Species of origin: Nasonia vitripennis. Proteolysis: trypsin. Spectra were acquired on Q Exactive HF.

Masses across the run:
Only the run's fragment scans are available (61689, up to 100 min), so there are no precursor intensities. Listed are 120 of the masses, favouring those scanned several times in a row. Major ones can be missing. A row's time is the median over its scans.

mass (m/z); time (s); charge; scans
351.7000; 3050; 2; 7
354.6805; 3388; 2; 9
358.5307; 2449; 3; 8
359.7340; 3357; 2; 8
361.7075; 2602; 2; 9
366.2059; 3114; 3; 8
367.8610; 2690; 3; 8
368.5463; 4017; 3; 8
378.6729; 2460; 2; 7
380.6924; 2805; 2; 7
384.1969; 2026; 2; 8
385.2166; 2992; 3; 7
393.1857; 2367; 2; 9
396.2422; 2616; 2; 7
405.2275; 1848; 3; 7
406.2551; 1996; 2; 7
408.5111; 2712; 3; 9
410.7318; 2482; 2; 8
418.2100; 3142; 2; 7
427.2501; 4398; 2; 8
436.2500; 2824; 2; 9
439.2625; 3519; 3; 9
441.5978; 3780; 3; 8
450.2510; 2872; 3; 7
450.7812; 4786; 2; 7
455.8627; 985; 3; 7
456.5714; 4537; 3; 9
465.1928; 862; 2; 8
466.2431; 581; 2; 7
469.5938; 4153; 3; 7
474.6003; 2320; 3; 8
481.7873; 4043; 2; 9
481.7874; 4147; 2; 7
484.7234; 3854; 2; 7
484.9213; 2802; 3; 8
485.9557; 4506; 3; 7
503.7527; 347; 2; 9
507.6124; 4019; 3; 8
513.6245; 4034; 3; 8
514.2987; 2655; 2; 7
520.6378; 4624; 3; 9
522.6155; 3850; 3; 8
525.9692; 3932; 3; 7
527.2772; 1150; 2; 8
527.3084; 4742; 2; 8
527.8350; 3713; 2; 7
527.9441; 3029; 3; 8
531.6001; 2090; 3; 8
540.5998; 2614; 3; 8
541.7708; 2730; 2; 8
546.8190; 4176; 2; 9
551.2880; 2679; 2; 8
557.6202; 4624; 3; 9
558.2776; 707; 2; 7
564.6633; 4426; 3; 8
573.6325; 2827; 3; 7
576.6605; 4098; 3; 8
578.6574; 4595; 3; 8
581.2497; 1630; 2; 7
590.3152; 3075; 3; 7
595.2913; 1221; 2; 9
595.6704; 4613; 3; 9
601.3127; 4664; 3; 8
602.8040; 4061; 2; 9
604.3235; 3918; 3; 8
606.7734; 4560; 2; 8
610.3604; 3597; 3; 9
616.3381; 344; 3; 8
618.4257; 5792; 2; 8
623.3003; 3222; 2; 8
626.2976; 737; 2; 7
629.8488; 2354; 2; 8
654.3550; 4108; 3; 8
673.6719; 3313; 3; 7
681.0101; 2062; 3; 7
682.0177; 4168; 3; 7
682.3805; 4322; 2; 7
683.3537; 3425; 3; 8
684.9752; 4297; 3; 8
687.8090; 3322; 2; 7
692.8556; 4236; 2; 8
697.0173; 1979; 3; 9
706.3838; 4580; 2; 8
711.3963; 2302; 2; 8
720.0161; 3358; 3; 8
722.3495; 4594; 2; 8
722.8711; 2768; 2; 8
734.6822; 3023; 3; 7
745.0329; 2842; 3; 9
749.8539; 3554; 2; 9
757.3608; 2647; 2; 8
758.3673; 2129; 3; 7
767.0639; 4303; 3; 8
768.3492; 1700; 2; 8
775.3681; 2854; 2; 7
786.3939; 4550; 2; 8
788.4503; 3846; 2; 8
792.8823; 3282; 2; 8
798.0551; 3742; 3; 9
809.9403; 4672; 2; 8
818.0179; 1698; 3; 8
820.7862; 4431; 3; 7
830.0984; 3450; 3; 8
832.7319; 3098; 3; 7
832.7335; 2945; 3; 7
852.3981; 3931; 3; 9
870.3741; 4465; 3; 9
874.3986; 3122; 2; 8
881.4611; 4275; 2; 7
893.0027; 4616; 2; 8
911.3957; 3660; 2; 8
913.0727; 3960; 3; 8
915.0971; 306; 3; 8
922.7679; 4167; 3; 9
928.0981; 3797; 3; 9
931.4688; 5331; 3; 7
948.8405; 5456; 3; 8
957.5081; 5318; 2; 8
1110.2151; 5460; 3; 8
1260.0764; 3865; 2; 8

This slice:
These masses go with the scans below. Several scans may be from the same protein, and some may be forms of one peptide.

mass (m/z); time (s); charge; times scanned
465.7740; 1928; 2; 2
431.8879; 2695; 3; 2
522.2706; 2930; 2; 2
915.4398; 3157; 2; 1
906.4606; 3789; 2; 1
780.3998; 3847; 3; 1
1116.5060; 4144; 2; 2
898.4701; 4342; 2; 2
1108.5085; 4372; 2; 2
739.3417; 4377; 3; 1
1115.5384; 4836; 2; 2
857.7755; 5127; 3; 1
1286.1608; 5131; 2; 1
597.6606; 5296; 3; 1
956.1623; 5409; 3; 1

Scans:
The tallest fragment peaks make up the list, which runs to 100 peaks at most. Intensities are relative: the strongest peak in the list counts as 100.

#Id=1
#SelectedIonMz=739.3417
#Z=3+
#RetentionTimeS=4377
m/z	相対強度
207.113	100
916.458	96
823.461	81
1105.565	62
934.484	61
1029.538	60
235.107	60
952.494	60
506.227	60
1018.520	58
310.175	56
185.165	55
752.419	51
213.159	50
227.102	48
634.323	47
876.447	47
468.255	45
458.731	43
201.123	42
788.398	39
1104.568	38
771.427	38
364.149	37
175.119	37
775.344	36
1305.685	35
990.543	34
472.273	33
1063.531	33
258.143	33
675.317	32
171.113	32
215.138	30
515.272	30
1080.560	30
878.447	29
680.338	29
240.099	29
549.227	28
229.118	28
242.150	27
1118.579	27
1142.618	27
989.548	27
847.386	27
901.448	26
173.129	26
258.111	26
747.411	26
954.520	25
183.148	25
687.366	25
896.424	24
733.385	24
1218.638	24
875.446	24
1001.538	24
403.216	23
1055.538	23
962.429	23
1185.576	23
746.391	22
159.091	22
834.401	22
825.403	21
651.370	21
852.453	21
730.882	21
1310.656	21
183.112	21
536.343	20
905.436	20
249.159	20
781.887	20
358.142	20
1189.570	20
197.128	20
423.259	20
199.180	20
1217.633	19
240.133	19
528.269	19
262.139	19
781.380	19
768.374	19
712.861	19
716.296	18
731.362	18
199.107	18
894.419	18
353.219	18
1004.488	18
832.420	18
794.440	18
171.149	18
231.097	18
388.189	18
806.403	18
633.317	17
Ions assigned:
y2 310.175
y3 423.259
y4 536.343
y5 651.370
y6 752.419
y7 823.461
y8 952.494
y9 1080.560
y11 1310.656
y14^2 834.401
b2 235.107
b3 364.149
b5 549.227
y8-H2O 934.484
y9-NH3 1063.531
a2 207.113
internal PEM 358.142
Leading candidate: AYEANPEMTEQEATDLIYK - firm
Protein: Proteasome subunit beta (100116961, A0A7M7G353)

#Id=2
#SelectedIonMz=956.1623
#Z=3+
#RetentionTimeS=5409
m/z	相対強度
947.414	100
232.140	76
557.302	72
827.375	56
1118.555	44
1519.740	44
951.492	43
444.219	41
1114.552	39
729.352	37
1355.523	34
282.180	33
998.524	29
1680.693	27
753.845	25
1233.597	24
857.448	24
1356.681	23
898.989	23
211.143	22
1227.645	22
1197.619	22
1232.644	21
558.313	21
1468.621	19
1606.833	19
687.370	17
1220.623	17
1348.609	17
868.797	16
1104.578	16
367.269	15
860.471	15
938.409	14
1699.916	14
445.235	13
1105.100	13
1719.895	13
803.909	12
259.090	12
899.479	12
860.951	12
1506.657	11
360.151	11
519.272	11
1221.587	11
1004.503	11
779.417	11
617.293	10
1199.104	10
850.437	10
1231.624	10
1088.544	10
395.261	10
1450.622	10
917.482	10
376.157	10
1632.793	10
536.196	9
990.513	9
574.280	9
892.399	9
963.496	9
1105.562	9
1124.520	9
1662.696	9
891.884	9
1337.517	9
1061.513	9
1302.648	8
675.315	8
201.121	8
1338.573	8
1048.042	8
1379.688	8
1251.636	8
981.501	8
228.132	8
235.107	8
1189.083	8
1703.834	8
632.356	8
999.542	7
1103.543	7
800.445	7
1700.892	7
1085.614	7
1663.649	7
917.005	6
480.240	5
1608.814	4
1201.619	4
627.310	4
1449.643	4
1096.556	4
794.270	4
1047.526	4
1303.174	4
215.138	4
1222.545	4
Ions assigned:
y5 519.272
y6 632.356
y7 779.417
y12 1379.688
y15 1606.833
y15^2 803.909
y16 1719.895
y16^2 860.471
y17^2 917.005
y18^2 990.513
y20^2 1104.578
y21^2 1197.619
b3 360.151
b23^2 1303.174
y4-NH3 445.235
y11-H2O 1232.644
y21-NH3^2 1189.083
b12-H2O 1356.681
a2 235.107
Leading candidate: FDPLWNNFIIGGIEDDKLFLGTVDK - good
Protein: Proteasome subunit beta (100116961, A0A7M7G353)

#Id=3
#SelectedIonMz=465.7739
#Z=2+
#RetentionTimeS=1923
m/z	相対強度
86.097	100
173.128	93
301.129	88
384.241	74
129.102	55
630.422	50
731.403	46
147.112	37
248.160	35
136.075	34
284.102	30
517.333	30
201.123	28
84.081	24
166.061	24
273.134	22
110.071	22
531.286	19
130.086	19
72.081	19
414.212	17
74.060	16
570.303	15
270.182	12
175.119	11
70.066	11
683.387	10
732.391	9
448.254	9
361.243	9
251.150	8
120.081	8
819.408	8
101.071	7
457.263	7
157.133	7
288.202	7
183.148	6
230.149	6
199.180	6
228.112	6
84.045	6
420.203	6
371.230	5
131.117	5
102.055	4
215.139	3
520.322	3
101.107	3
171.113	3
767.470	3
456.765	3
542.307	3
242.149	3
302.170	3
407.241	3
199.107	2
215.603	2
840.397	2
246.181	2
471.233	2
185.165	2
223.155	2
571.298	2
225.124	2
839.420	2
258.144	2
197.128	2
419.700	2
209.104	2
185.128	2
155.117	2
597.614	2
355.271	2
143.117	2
Ions assigned:
y1 147.112
y2 248.160
y3 361.243
y5 517.333
y6 630.422
y7 767.470
y7^2 384.241
b2 301.129
b3 414.212
b4 471.233
b5 570.303
b6 683.387
y1-H2O 129.102
y1-NH3 130.086
y2-H2O 230.149
a2 273.134
a5 542.307
parent-H2O^2 456.765
parent-NH3^2 457.263
internal LG-CO 143.117
internal LG 171.113
internal IT-H2O 197.128
internal IT 215.139
internal HL-CO 223.155
internal HL 251.150
internal LGV 270.182
internal GVIT 371.230
internal HLGV 407.241
immonium V 72.081
immonium T 74.060
immonium K-NH3 84.081
immonium L/I 86.097
immonium K 101.107
immonium H 110.071
immonium Y 136.075
Leading candidate: YHLGVITK - firm
Protein: Proteasome subunit beta (100116961, A0A7M7G353)

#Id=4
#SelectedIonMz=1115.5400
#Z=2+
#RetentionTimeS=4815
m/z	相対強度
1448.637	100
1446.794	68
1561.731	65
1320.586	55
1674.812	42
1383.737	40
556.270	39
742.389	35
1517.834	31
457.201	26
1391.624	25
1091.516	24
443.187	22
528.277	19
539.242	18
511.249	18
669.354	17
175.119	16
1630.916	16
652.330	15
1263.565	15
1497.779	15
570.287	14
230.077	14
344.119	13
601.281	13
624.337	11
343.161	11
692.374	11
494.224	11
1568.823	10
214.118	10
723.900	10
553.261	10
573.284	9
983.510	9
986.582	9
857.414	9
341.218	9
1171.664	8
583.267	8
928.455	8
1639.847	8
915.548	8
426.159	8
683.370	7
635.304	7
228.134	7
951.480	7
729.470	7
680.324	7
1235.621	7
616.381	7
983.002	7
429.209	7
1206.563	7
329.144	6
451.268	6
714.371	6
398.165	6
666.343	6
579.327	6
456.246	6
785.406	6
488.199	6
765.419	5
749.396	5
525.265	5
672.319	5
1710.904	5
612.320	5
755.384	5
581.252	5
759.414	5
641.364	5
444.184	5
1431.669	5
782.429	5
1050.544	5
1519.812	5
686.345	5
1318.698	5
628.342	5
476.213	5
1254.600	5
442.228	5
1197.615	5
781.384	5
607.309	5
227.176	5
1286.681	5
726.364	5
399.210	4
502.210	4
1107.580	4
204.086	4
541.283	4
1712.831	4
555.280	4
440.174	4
Ions assigned:
y1 175.119
y3 451.268
y4 579.327
y5 742.389
y6 857.414
y7 928.455
y8 1091.516
y10 1263.565
y11 1320.586
y12 1391.624
y13 1448.637
y14 1561.731
y15 1674.812
y17^2 951.480
b2 214.118
b3 329.144
b4 443.187
b5 556.270
b6 669.354
b7 782.429
b4-NH3 426.159
b5-NH3 539.242
b6-NH3 652.330
b7-NH3 765.419
a5 528.277
a6 641.364
internal II 227.176
internal NI 228.134
internal ND 230.077
internal NII 341.218
internal DNI 343.161
internal NDN 344.119
internal DNII 456.246
internal NDNI 457.201
Leading candidate: VNDNIILGAGGDYADYQYLR - firm
Protein: Proteasome subunit beta (100116961, A0A7M7G353)

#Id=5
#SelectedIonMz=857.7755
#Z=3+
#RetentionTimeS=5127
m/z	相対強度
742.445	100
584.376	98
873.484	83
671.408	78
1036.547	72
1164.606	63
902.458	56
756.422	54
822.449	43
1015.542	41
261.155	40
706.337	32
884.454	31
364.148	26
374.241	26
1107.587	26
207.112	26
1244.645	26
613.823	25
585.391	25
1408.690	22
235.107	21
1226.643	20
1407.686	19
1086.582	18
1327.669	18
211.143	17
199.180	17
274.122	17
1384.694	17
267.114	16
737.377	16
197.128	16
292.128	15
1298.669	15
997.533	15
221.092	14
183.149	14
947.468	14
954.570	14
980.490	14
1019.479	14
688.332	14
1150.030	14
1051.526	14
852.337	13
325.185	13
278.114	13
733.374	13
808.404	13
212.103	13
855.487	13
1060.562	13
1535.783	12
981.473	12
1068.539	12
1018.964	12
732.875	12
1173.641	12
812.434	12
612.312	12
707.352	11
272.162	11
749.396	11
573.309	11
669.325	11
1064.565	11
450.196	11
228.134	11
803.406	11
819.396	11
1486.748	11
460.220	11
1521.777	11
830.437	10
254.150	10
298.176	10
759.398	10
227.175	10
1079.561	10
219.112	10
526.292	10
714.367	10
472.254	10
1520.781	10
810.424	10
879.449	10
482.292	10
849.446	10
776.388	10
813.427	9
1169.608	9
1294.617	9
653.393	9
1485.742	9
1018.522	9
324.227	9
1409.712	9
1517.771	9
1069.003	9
Ions assigned:
y2 261.155
y3 374.241
y5 584.376
y6 671.408
y7 742.445
y8 873.484
y9 1036.547
y10 1107.587
y11 1164.606
y12 1327.669
y13 1384.694
y14 1485.742
b3 272.162
b7 706.337
b9 902.458
b10 1015.542
b11 1086.582
b13 1244.645
b16 1535.783
y6-H2O 653.393
b3-H2O 254.150
b4-H2O 325.185
b5-H2O 472.254
b6-H2O 573.309
b7-H2O 688.332
b9-H2O 884.454
b10-H2O 997.533
b12-H2O 1169.608
b13-H2O 1226.643
b16-H2O 1517.771
internal PL-CO 183.149
internal PV 197.128
internal LL-CO 199.180
internal AY-CO 207.112
internal PL 211.143
internal AF 219.112
internal GY 221.092
internal LL 227.175
internal LN 228.134
internal AY 235.107
internal GYG 278.114
internal YGA 292.128
internal SPL 298.176
internal PLL 324.227
internal FTD 364.148
y14+i 1486.748
Leading candidate: LGTAFTDPVIATGYGAYMASPLLNK - firm
Protein: Proteasome subunit beta (100116961, A0A7M7G353)

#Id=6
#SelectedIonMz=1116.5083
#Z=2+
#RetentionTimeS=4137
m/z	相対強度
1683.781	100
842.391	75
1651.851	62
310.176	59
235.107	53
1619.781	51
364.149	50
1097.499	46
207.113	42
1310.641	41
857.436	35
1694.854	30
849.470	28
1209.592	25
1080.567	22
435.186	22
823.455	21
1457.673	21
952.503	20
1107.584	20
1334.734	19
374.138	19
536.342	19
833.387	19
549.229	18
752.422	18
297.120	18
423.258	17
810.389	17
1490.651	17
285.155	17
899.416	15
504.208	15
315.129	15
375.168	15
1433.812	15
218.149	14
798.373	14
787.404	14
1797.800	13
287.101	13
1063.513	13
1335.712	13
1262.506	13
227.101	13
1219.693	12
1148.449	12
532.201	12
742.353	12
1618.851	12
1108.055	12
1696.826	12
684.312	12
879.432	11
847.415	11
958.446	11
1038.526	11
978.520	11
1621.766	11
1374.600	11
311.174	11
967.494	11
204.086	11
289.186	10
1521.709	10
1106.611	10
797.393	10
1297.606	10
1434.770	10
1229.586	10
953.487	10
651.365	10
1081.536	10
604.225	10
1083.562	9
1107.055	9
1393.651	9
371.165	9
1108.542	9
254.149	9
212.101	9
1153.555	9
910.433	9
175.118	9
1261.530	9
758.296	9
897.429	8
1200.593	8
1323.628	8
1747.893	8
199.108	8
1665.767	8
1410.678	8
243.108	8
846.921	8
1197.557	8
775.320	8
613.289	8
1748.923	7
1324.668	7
Relative to scan 1, this peptide measures about 16.00 Da heavier. The peaks in common include scan 1's y3, y4, y5, y6, y7, y8, y9 and y11. Shifted by that mass, divided by the ion's charge: that scan's y14^2 to 842.391.
Ions assigned:
y2 310.176
y3 423.258
y4 536.342
y5 651.365
y6 752.422
y7 823.455
y8 952.503
y9 1080.567
y10 1209.592
y11 1310.641
y12 1457.673
y14 1683.781
y14^2 842.391
y15 1797.800
y15^2 899.416
b2 235.107
b3 364.149
b4 435.186
b5 549.229
b7 775.320
y9-NH3 1063.513
y14-CH4SO 1619.781
y14-H2O 1665.767
y14-CH4SO^2 810.389
y14-H2O^2 833.387
b5-NH3 532.201
b7-NH3 758.296
b11-H2O 1262.506
a2 207.113
internal PE-CO 199.108
internal NP 212.101
internal PE 227.101
internal EAN-H2O 297.120
internal EAN 315.129
internal PEM(ox) 374.138
internal PEM(ox)TE 604.225
Leading candidate: AYEANPEM(ox)TEQEATDLIYK - firm
Protein: Proteasome subunit beta (100116961, A0A7M7G353)

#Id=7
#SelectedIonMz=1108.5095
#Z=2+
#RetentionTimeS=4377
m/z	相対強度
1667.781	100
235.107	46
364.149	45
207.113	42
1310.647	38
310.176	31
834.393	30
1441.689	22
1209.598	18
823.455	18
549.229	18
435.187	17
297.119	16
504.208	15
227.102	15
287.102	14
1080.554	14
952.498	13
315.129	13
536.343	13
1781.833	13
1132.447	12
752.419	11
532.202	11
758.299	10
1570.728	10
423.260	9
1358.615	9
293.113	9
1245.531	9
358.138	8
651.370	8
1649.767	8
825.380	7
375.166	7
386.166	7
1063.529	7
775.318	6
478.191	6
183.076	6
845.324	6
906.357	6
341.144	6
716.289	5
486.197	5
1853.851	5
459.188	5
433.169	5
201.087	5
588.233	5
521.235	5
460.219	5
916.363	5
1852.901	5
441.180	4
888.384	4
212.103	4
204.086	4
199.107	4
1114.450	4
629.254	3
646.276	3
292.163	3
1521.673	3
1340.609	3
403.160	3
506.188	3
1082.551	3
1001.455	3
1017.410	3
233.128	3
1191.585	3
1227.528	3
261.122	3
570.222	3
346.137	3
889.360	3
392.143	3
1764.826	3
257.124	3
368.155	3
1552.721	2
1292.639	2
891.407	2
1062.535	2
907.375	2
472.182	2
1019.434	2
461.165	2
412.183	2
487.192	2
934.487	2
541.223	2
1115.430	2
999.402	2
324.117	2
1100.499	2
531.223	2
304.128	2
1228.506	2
Same neutral mass as scan 1, at another charge and at about the same time. Shared peaks include scan 1's y4, y5, y6, y7, y8, y9, y11 and y14^2.
Ions assigned:
y2 310.176
y3 423.260
y4 536.343
y5 651.370
y6 752.419
y7 823.455
y8 952.498
y9 1080.554
y10 1209.598
y11 1310.647
y12 1441.689
y13 1570.728
y14 1667.781
y14^2 834.393
y15 1781.833
y15^2 891.407
b2 235.107
b3 364.149
b4 435.187
b5 549.229
b6 646.276
b7 775.318
b8 906.357
y2-H2O 292.163
y8-H2O 934.487
y9-H2O 1062.535
y9-NH3 1063.529
y10-H2O 1191.585
y11-H2O 1292.639
y13-H2O 1552.721
y14-H2O 1649.767
y14-H2O^2 825.380
b3-H2O 346.137
b5-H2O 531.223
b5-NH3 532.202
b6-NH3 629.254
b7-NH3 758.299
a2 207.113
a5 521.235
internal EA-H2O 183.076
internal PE-CO 199.107
internal EA 201.087
internal NP 212.103
internal PE 227.102
internal YE 293.113
internal EAN-H2O 297.119
internal EAN 315.129
internal NPE 341.144
internal EANP 412.183
internal PEMT 459.188
internal NPEM 472.182
internal YEAN 478.191
internal PEMTE 588.233
internal PEMTEQ 716.289
Leading candidate: AYEANPEMTEQEATDLIYK - firm
Protein: Proteasome subunit beta (100116961, A0A7M7G353)

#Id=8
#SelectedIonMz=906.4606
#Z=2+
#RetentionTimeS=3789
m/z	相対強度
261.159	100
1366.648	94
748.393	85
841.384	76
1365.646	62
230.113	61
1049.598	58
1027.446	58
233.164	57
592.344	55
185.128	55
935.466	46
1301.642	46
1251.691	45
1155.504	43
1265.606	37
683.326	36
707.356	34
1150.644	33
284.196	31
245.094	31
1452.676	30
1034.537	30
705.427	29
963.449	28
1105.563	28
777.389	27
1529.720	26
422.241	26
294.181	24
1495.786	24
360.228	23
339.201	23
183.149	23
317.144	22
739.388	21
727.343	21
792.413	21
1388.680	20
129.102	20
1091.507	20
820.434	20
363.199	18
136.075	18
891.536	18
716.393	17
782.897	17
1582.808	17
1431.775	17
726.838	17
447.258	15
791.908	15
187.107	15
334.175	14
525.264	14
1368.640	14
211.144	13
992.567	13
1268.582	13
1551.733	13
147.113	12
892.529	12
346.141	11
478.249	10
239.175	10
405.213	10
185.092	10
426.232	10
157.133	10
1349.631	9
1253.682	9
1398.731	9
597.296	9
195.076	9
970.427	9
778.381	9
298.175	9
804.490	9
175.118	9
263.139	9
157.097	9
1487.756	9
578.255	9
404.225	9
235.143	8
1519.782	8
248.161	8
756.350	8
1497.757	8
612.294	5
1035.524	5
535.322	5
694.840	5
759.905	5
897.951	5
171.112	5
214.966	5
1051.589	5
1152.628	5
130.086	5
Ions assigned:
y1 147.113
y2 294.181
y3 422.241
y4 535.322
y5 592.344
y6 705.427
y7 804.490
y8 891.536
y9 992.567
y10 1049.598
y11 1150.644
y12 1251.691
y13 1398.731
y14 1495.786
y14^2 748.393
y15 1582.808
y15^2 791.908
b2 230.113
b3 317.144
y1-H2O 129.102
y1-NH3 130.086
y3-NH3 405.213
y14-CH4SO 1431.775
y14-CH4SO^2 716.393
y14-H2O^2 739.388
y15-CH4SO^2 759.905
y15-H2O^2 782.897
b8-CH4SO 756.350
parent-NH3^2 897.951
internal PM(ox)T 346.141
y15^2+i 792.413
Leading candidate: TQSPM(ox)TTGTSVIGLQFK - firm
Protein: Proteasome subunit beta (100116961, A0A7M7G353)
Looks chimeric with: IAVYTC(cam)AVDITQTETK (2+, m/z 906.96): b2 185.128, y2 248.161, b3 284.196, b4 447.258, y4 478.249, y6 707.356, y7 820.434, y8 935.466, y9 1034.537, y11 1265.606, y12 1366.648, y13 1529.720

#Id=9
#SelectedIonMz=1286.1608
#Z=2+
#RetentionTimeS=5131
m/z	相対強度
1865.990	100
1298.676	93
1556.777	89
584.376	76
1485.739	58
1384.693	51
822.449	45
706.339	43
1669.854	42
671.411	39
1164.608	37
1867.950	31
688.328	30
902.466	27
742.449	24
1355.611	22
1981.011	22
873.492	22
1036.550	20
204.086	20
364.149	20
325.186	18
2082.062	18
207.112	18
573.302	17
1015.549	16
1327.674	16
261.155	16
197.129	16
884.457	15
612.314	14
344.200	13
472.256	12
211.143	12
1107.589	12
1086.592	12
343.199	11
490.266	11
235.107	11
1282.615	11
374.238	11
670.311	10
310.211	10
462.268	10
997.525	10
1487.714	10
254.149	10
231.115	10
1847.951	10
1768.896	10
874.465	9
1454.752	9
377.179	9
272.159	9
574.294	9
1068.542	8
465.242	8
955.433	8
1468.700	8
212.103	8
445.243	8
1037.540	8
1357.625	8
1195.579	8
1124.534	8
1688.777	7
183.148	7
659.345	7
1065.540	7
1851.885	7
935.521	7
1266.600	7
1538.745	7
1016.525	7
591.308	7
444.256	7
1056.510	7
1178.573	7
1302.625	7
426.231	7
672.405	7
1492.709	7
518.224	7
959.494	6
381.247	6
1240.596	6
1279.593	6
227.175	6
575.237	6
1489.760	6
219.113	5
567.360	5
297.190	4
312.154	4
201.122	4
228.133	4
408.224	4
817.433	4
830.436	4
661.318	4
The same neutral mass as scan 5, at another charge and at about the same time. Recurring here: that scan's y7, y8, y9, y10, y11, y12, y13 and y14.
Ions assigned:
y2 261.155
y3 374.238
y5 584.376
y6 671.411
y7 742.449
y8 873.492
y9 1036.550
y10 1107.589
y11 1164.608
y12 1327.674
y13 1384.693
y14 1485.739
y15 1556.777
y16 1669.854
y17 1768.896
y18 1865.990
y19 1981.011
y20 2082.062
b3 272.159
b4 343.199
b5 490.266
b6 591.308
b7 706.339
b9 902.466
b10 1015.549
b11 1086.592
y5-NH3 567.360
y14-NH3 1468.700
y15-H2O 1538.745
y18-H2O 1847.951
b3-H2O 254.149
b4-H2O 325.186
b5-H2O 472.256
b6-H2O 573.302
b7-H2O 688.328
b9-H2O 884.457
b10-H2O 997.525
a5 462.268
a9 874.465
internal PL-CO 183.148
internal PV 197.129
internal AY-CO 207.112
internal PL 211.143
internal AF 219.113
internal LL 227.175
internal LN 228.133
internal AY 235.107
internal PVI 310.211
internal DPV 312.154
internal FTD 364.149
internal GTAF 377.179
internal PVIA 381.247
Leading candidate: LGTAFTDPVIATGYGAYMASPLLNK - firm
Protein: Proteasome subunit beta (100116961, A0A7M7G353)

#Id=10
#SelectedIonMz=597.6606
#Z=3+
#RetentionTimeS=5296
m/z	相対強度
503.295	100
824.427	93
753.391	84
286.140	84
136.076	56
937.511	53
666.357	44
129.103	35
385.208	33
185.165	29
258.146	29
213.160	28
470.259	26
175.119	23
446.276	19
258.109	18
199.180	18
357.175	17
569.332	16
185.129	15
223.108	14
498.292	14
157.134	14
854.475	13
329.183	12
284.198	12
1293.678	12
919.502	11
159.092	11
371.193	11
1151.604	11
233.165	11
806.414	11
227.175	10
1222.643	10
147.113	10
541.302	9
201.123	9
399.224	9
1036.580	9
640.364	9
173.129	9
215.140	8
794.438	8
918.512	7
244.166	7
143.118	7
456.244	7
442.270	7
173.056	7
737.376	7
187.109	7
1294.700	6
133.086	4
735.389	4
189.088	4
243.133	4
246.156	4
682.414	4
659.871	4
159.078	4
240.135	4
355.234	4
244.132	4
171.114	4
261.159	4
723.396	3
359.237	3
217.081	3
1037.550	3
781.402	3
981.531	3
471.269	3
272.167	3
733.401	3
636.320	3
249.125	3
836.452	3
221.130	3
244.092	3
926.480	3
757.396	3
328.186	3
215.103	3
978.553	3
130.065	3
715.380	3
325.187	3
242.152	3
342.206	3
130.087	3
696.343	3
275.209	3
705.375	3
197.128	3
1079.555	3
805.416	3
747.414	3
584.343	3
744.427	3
Ions assigned:
y1 175.119
y2 246.156
y3 359.237
y4 446.276
y5 503.295
y6 666.357
y7 753.391
y8 824.427
y9 937.511
y10 1036.580
y11 1151.604
y12 1222.643
y13 1293.678
b2 173.056
b3 286.140
b4 385.208
b5 498.292
b6 569.332
b7 640.364
y8-H2O 806.414
y9-H2O 919.502
b8-H2O 737.376
b9-H2O 836.452
a3 258.146
internal GI-CO 143.118
internal IA-CO 157.134
internal AS 159.078
internal GI 171.114
internal SL-CO 173.129
internal IA 185.129
internal IV-CO 185.165
internal DV-CO 187.109
internal SL 201.123
internal IV 213.160
internal DV 215.103
internal AAD 258.109
internal VIA 284.198
internal DVL 328.186
internal GSLA 329.183
internal VIAA 355.234
internal AADV 357.175
internal IAAD 371.193
internal ADVL 399.224
immonium Y 136.076
Leading candidate: DGIVIAADVLASYGSLAR - firm
Protein: Proteasome subunit beta (100116961, A0A7M7G353)

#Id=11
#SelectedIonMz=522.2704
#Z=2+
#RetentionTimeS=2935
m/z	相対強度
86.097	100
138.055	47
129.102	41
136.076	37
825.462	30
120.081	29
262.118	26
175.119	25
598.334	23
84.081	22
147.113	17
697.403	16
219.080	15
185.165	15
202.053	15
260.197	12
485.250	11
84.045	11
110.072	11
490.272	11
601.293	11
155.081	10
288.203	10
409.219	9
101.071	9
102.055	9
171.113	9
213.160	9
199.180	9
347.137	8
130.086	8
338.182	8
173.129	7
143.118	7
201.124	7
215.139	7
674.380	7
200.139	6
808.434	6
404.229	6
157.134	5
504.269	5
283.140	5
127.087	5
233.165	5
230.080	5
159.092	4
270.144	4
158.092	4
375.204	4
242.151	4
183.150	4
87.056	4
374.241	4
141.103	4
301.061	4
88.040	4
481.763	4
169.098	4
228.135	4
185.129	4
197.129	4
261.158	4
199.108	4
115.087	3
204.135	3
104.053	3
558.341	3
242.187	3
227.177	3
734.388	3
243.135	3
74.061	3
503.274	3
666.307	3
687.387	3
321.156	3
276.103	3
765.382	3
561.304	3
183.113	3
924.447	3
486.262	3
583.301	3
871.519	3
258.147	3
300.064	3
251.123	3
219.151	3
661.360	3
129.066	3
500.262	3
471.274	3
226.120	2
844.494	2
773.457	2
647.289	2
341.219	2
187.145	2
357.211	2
Ions assigned:
y1 175.119
y2 338.182
y3 485.250
y4 598.334
y5 697.403
y6 825.462
b2 219.080
b3 347.137
y1-NH3 158.092
y2-NH3 321.156
y6-NH3 808.434
b2-CH4SO 155.081
b3-CH4SO 283.140
parent-CH4SO^2 490.272
internal QVL 341.219
immonium Q-NH3 84.045
immonium L/I 86.097
immonium Q 101.071
immonium M 104.053
immonium F 120.081
immonium Y 136.076
Leading candidate: AM(ox)QVLFYR - firm
Protein: Proteasome subunit beta (100116961, A0A7M7G353)

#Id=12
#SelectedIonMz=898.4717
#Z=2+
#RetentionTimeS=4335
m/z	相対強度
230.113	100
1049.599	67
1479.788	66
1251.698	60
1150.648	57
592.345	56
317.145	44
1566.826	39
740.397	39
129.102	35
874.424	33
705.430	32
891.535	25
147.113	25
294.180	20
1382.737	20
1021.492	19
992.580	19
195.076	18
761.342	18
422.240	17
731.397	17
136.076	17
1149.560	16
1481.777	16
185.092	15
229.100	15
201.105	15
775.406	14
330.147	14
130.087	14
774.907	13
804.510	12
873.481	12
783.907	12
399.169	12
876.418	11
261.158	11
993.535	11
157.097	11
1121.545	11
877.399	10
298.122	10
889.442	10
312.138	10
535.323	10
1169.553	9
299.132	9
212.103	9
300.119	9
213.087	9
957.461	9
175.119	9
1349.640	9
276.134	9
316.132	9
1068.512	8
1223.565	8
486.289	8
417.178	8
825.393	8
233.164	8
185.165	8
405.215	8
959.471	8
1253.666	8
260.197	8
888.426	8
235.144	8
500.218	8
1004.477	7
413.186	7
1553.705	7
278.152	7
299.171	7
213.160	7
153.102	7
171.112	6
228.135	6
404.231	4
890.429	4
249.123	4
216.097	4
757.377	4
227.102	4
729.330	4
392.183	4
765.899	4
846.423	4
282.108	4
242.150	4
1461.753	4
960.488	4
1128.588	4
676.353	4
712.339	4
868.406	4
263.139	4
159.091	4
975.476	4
Compared with scan 8, this peptide measures about 15.98 Da lighter. The peaks in common include scan 8's y4, y5, y6, y8, y9, y10, y11 and y12. Moved by the same mass, divided by the ion's charge: scan 8's y13 to 1382.737, y14 to 1479.788, y14^2 to 740.397, y15 to 1566.826, y15^2 to 783.907.
Ions assigned:
y1 147.113
y2 294.180
y3 422.240
y4 535.323
y5 592.345
y6 705.430
y8 891.535
y9 992.580
y10 1049.599
y11 1150.648
y12 1251.698
y13 1382.737
y14 1479.788
y14^2 740.397
y15 1566.826
y15^2 783.907
b2 230.113
b3 317.145
y1-H2O 129.102
y1-NH3 130.087
y3-H2O 404.231
y3-NH3 405.215
y14-H2O^2 731.397
y15-H2O^2 774.907
y15-NH3^2 775.406
b2-H2O 212.103
b2-NH3 213.087
b3-H2O 299.132
b3-NH3 300.119
b7-H2O 729.330
internal SP-CO 157.097
internal IG 171.112
internal SP 185.092
internal VI-CO 185.165
internal PM-CO 201.105
internal VI 213.160
internal QS 216.097
internal PM 229.100
internal LQ 242.150
internal QF 276.134
internal SPM-H2O 298.122
internal GLQ 299.171
internal PMT-H2O 312.138
internal SPM 316.132
internal PMT 330.147
internal SPMT 417.178
Leading candidate: TQSPMTTGTSVIGLQFK - good
Protein: Proteasome subunit beta (100116961, A0A7M7G353)

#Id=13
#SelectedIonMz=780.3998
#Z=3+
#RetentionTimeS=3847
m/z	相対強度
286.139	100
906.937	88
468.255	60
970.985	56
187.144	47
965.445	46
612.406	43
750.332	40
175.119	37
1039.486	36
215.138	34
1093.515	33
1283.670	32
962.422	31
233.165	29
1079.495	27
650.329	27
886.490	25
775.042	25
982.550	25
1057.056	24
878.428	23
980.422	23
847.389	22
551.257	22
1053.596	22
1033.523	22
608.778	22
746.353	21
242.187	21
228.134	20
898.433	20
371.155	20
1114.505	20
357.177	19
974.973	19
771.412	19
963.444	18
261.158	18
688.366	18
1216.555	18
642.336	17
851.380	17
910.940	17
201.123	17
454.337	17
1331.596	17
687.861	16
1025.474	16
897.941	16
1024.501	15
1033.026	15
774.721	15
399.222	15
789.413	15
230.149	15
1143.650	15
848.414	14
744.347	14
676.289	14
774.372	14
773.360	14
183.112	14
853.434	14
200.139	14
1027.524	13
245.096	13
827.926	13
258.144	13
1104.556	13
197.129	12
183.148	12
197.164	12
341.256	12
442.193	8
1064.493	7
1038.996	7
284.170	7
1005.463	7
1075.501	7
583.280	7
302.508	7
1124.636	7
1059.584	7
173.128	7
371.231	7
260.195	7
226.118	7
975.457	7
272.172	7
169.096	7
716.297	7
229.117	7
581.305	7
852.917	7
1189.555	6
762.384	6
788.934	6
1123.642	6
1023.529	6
Ions assigned:
y1 175.119
y5 551.257
y6 650.329
y8 965.445
y9 1079.495
y10 1216.555
y10^2 608.778
y11 1331.596
y13^2 773.360
y15^2 878.428
y16^2 906.937
y17^2 970.985
y18^2 1027.524
b3 286.139
b4 399.222
b11 1123.642
b13^2 687.861
y16-H2O^2 897.941
y16-NH3^2 898.433
a3 258.144
a4 371.231
parent-NH3^3 774.721
b13^2+i 688.366
b11+i 1124.636
Leading candidate: GVEIKGPITIDHNWEVSTMGR - firm
Protein: Proteasome subunit beta (100116961, A0A7M7G353)

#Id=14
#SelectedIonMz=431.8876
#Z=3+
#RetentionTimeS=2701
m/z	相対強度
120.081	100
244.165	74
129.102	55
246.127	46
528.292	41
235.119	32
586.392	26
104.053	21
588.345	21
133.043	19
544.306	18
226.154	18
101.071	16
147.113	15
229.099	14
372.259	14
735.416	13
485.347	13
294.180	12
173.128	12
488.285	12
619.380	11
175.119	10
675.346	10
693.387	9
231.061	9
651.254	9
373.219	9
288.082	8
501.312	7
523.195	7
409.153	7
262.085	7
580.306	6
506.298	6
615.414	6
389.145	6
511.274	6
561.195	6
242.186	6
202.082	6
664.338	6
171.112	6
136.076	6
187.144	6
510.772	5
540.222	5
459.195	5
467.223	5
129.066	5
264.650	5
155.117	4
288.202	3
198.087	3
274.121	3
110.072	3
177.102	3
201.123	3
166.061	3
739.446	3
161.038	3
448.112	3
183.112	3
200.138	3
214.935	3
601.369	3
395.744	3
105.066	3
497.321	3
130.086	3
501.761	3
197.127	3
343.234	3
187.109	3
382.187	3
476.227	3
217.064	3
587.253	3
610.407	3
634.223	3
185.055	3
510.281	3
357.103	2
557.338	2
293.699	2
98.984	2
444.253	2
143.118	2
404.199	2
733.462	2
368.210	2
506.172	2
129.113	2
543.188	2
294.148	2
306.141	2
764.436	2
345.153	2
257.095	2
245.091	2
Ions assigned:
y1 147.113
y2 244.165
y3 372.259
y4 485.347
y5 586.392
y5^2 293.699
y6 733.462
y7^2 395.744
y9^2 510.772
b2 274.121
b3 389.145
b5 561.195
y1-H2O 129.102
y1-NH3 130.086
y2-H2O 226.154
y8-H2O^2 444.253
y9-H2O^2 501.761
b5-H2O 543.188
a1 133.043
a2 246.127
internal DDG 288.082
immonium F 120.081
y9^2+i 511.274
Leading candidate: C(cam)LDDGFTLKPK - firm
Protein: Proteasome subunit beta (100116961, A0A7M7G353)
Looks chimeric with: KLYTLMSNVPK (3+, m/z 431.91): b2 242.186, y3 343.234, b4 506.298, y5 544.306, b5 619.380, y6 675.346

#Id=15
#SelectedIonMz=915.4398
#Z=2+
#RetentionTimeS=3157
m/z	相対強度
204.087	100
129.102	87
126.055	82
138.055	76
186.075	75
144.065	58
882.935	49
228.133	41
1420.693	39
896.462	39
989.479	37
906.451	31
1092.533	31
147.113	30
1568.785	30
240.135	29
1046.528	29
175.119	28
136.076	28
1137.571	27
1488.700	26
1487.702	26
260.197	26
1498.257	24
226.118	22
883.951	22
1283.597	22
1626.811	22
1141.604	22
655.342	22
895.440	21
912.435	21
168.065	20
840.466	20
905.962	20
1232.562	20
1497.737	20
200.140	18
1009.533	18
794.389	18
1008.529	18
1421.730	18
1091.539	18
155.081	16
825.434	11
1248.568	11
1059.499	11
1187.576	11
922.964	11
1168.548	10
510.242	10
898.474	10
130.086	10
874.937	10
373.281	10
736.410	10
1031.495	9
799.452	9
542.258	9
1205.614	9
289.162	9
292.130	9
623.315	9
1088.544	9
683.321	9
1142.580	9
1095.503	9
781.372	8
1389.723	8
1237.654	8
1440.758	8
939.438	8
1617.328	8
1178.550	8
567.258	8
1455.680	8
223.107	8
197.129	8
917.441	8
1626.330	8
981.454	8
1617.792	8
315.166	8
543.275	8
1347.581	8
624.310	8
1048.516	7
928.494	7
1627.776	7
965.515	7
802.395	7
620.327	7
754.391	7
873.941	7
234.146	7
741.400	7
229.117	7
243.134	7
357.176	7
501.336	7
Ions assigned:
y1 175.119
y5 567.258
y8 981.454
y9 1095.503
y10 1232.562
y11 1347.581
y13^2 781.372
b2 155.081
y9-CH4SO 1031.495
b11-NH3^2 623.315
Leading candidate: GPITIDHNWEVSTM(ox)GR picked at isotope +1 - fair
Protein: Proteasome subunit beta (100116961, A0A7M7G353), if the peptide is right

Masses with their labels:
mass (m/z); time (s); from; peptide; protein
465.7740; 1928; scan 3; YHLGVITK; Proteasome subunit beta (A0A7M7G353)
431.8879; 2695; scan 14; C(cam)LDDGFTLKPK; Proteasome subunit beta (A0A7M7G353)
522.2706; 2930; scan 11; AM(ox)QVLFYR; Proteasome subunit beta (A0A7M7G353)
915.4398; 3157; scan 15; GPITIDHNWEVSTM(ox)GR picked at isotope +1 (uncertain); Proteasome subunit beta (A0A7M7G353), if the peptide is right
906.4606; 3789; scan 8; TQSPM(ox)TTGTSVIGLQFK; Proteasome subunit beta (A0A7M7G353)
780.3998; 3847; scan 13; GVEIKGPITIDHNWEVSTMGR; Proteasome subunit beta (A0A7M7G353)
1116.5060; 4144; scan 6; AYEANPEM(ox)TEQEATDLIYK; Proteasome subunit beta (A0A7M7G353)
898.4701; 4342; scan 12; TQSPMTTGTSVIGLQFK; Proteasome subunit beta (A0A7M7G353)
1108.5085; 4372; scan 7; AYEANPEMTEQEATDLIYK; Proteasome subunit beta (A0A7M7G353)
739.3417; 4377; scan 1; AYEANPEMTEQEATDLIYK; Proteasome subunit beta (A0A7M7G353)
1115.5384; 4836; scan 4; VNDNIILGAGGDYADYQYLR; Proteasome subunit beta (A0A7M7G353)
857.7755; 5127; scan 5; LGTAFTDPVIATGYGAYMASPLLNK; Proteasome subunit beta (A0A7M7G353)
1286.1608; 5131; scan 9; LGTAFTDPVIATGYGAYMASPLLNK; Proteasome subunit beta (A0A7M7G353)
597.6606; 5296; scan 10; DGIVIAADVLASYGSLAR; Proteasome subunit beta (A0A7M7G353)
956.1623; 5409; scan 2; FDPLWNNFIIGGIEDDKLFLGTVDK; Proteasome subunit beta (A0A7M7G353)

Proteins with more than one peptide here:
- Scans 1, 2, 3, 4, 5, 6, 7, 8, 9, 10, 11, 12, 13 and 14: 10 peptides of Proteasome subunit beta (100116961, A0A7M7G353). These scans cover residues 43-77, 87-106, 118-128, 145-221, 229-236 and 239-259 of its 262 residues. Scan 15 may belong here too.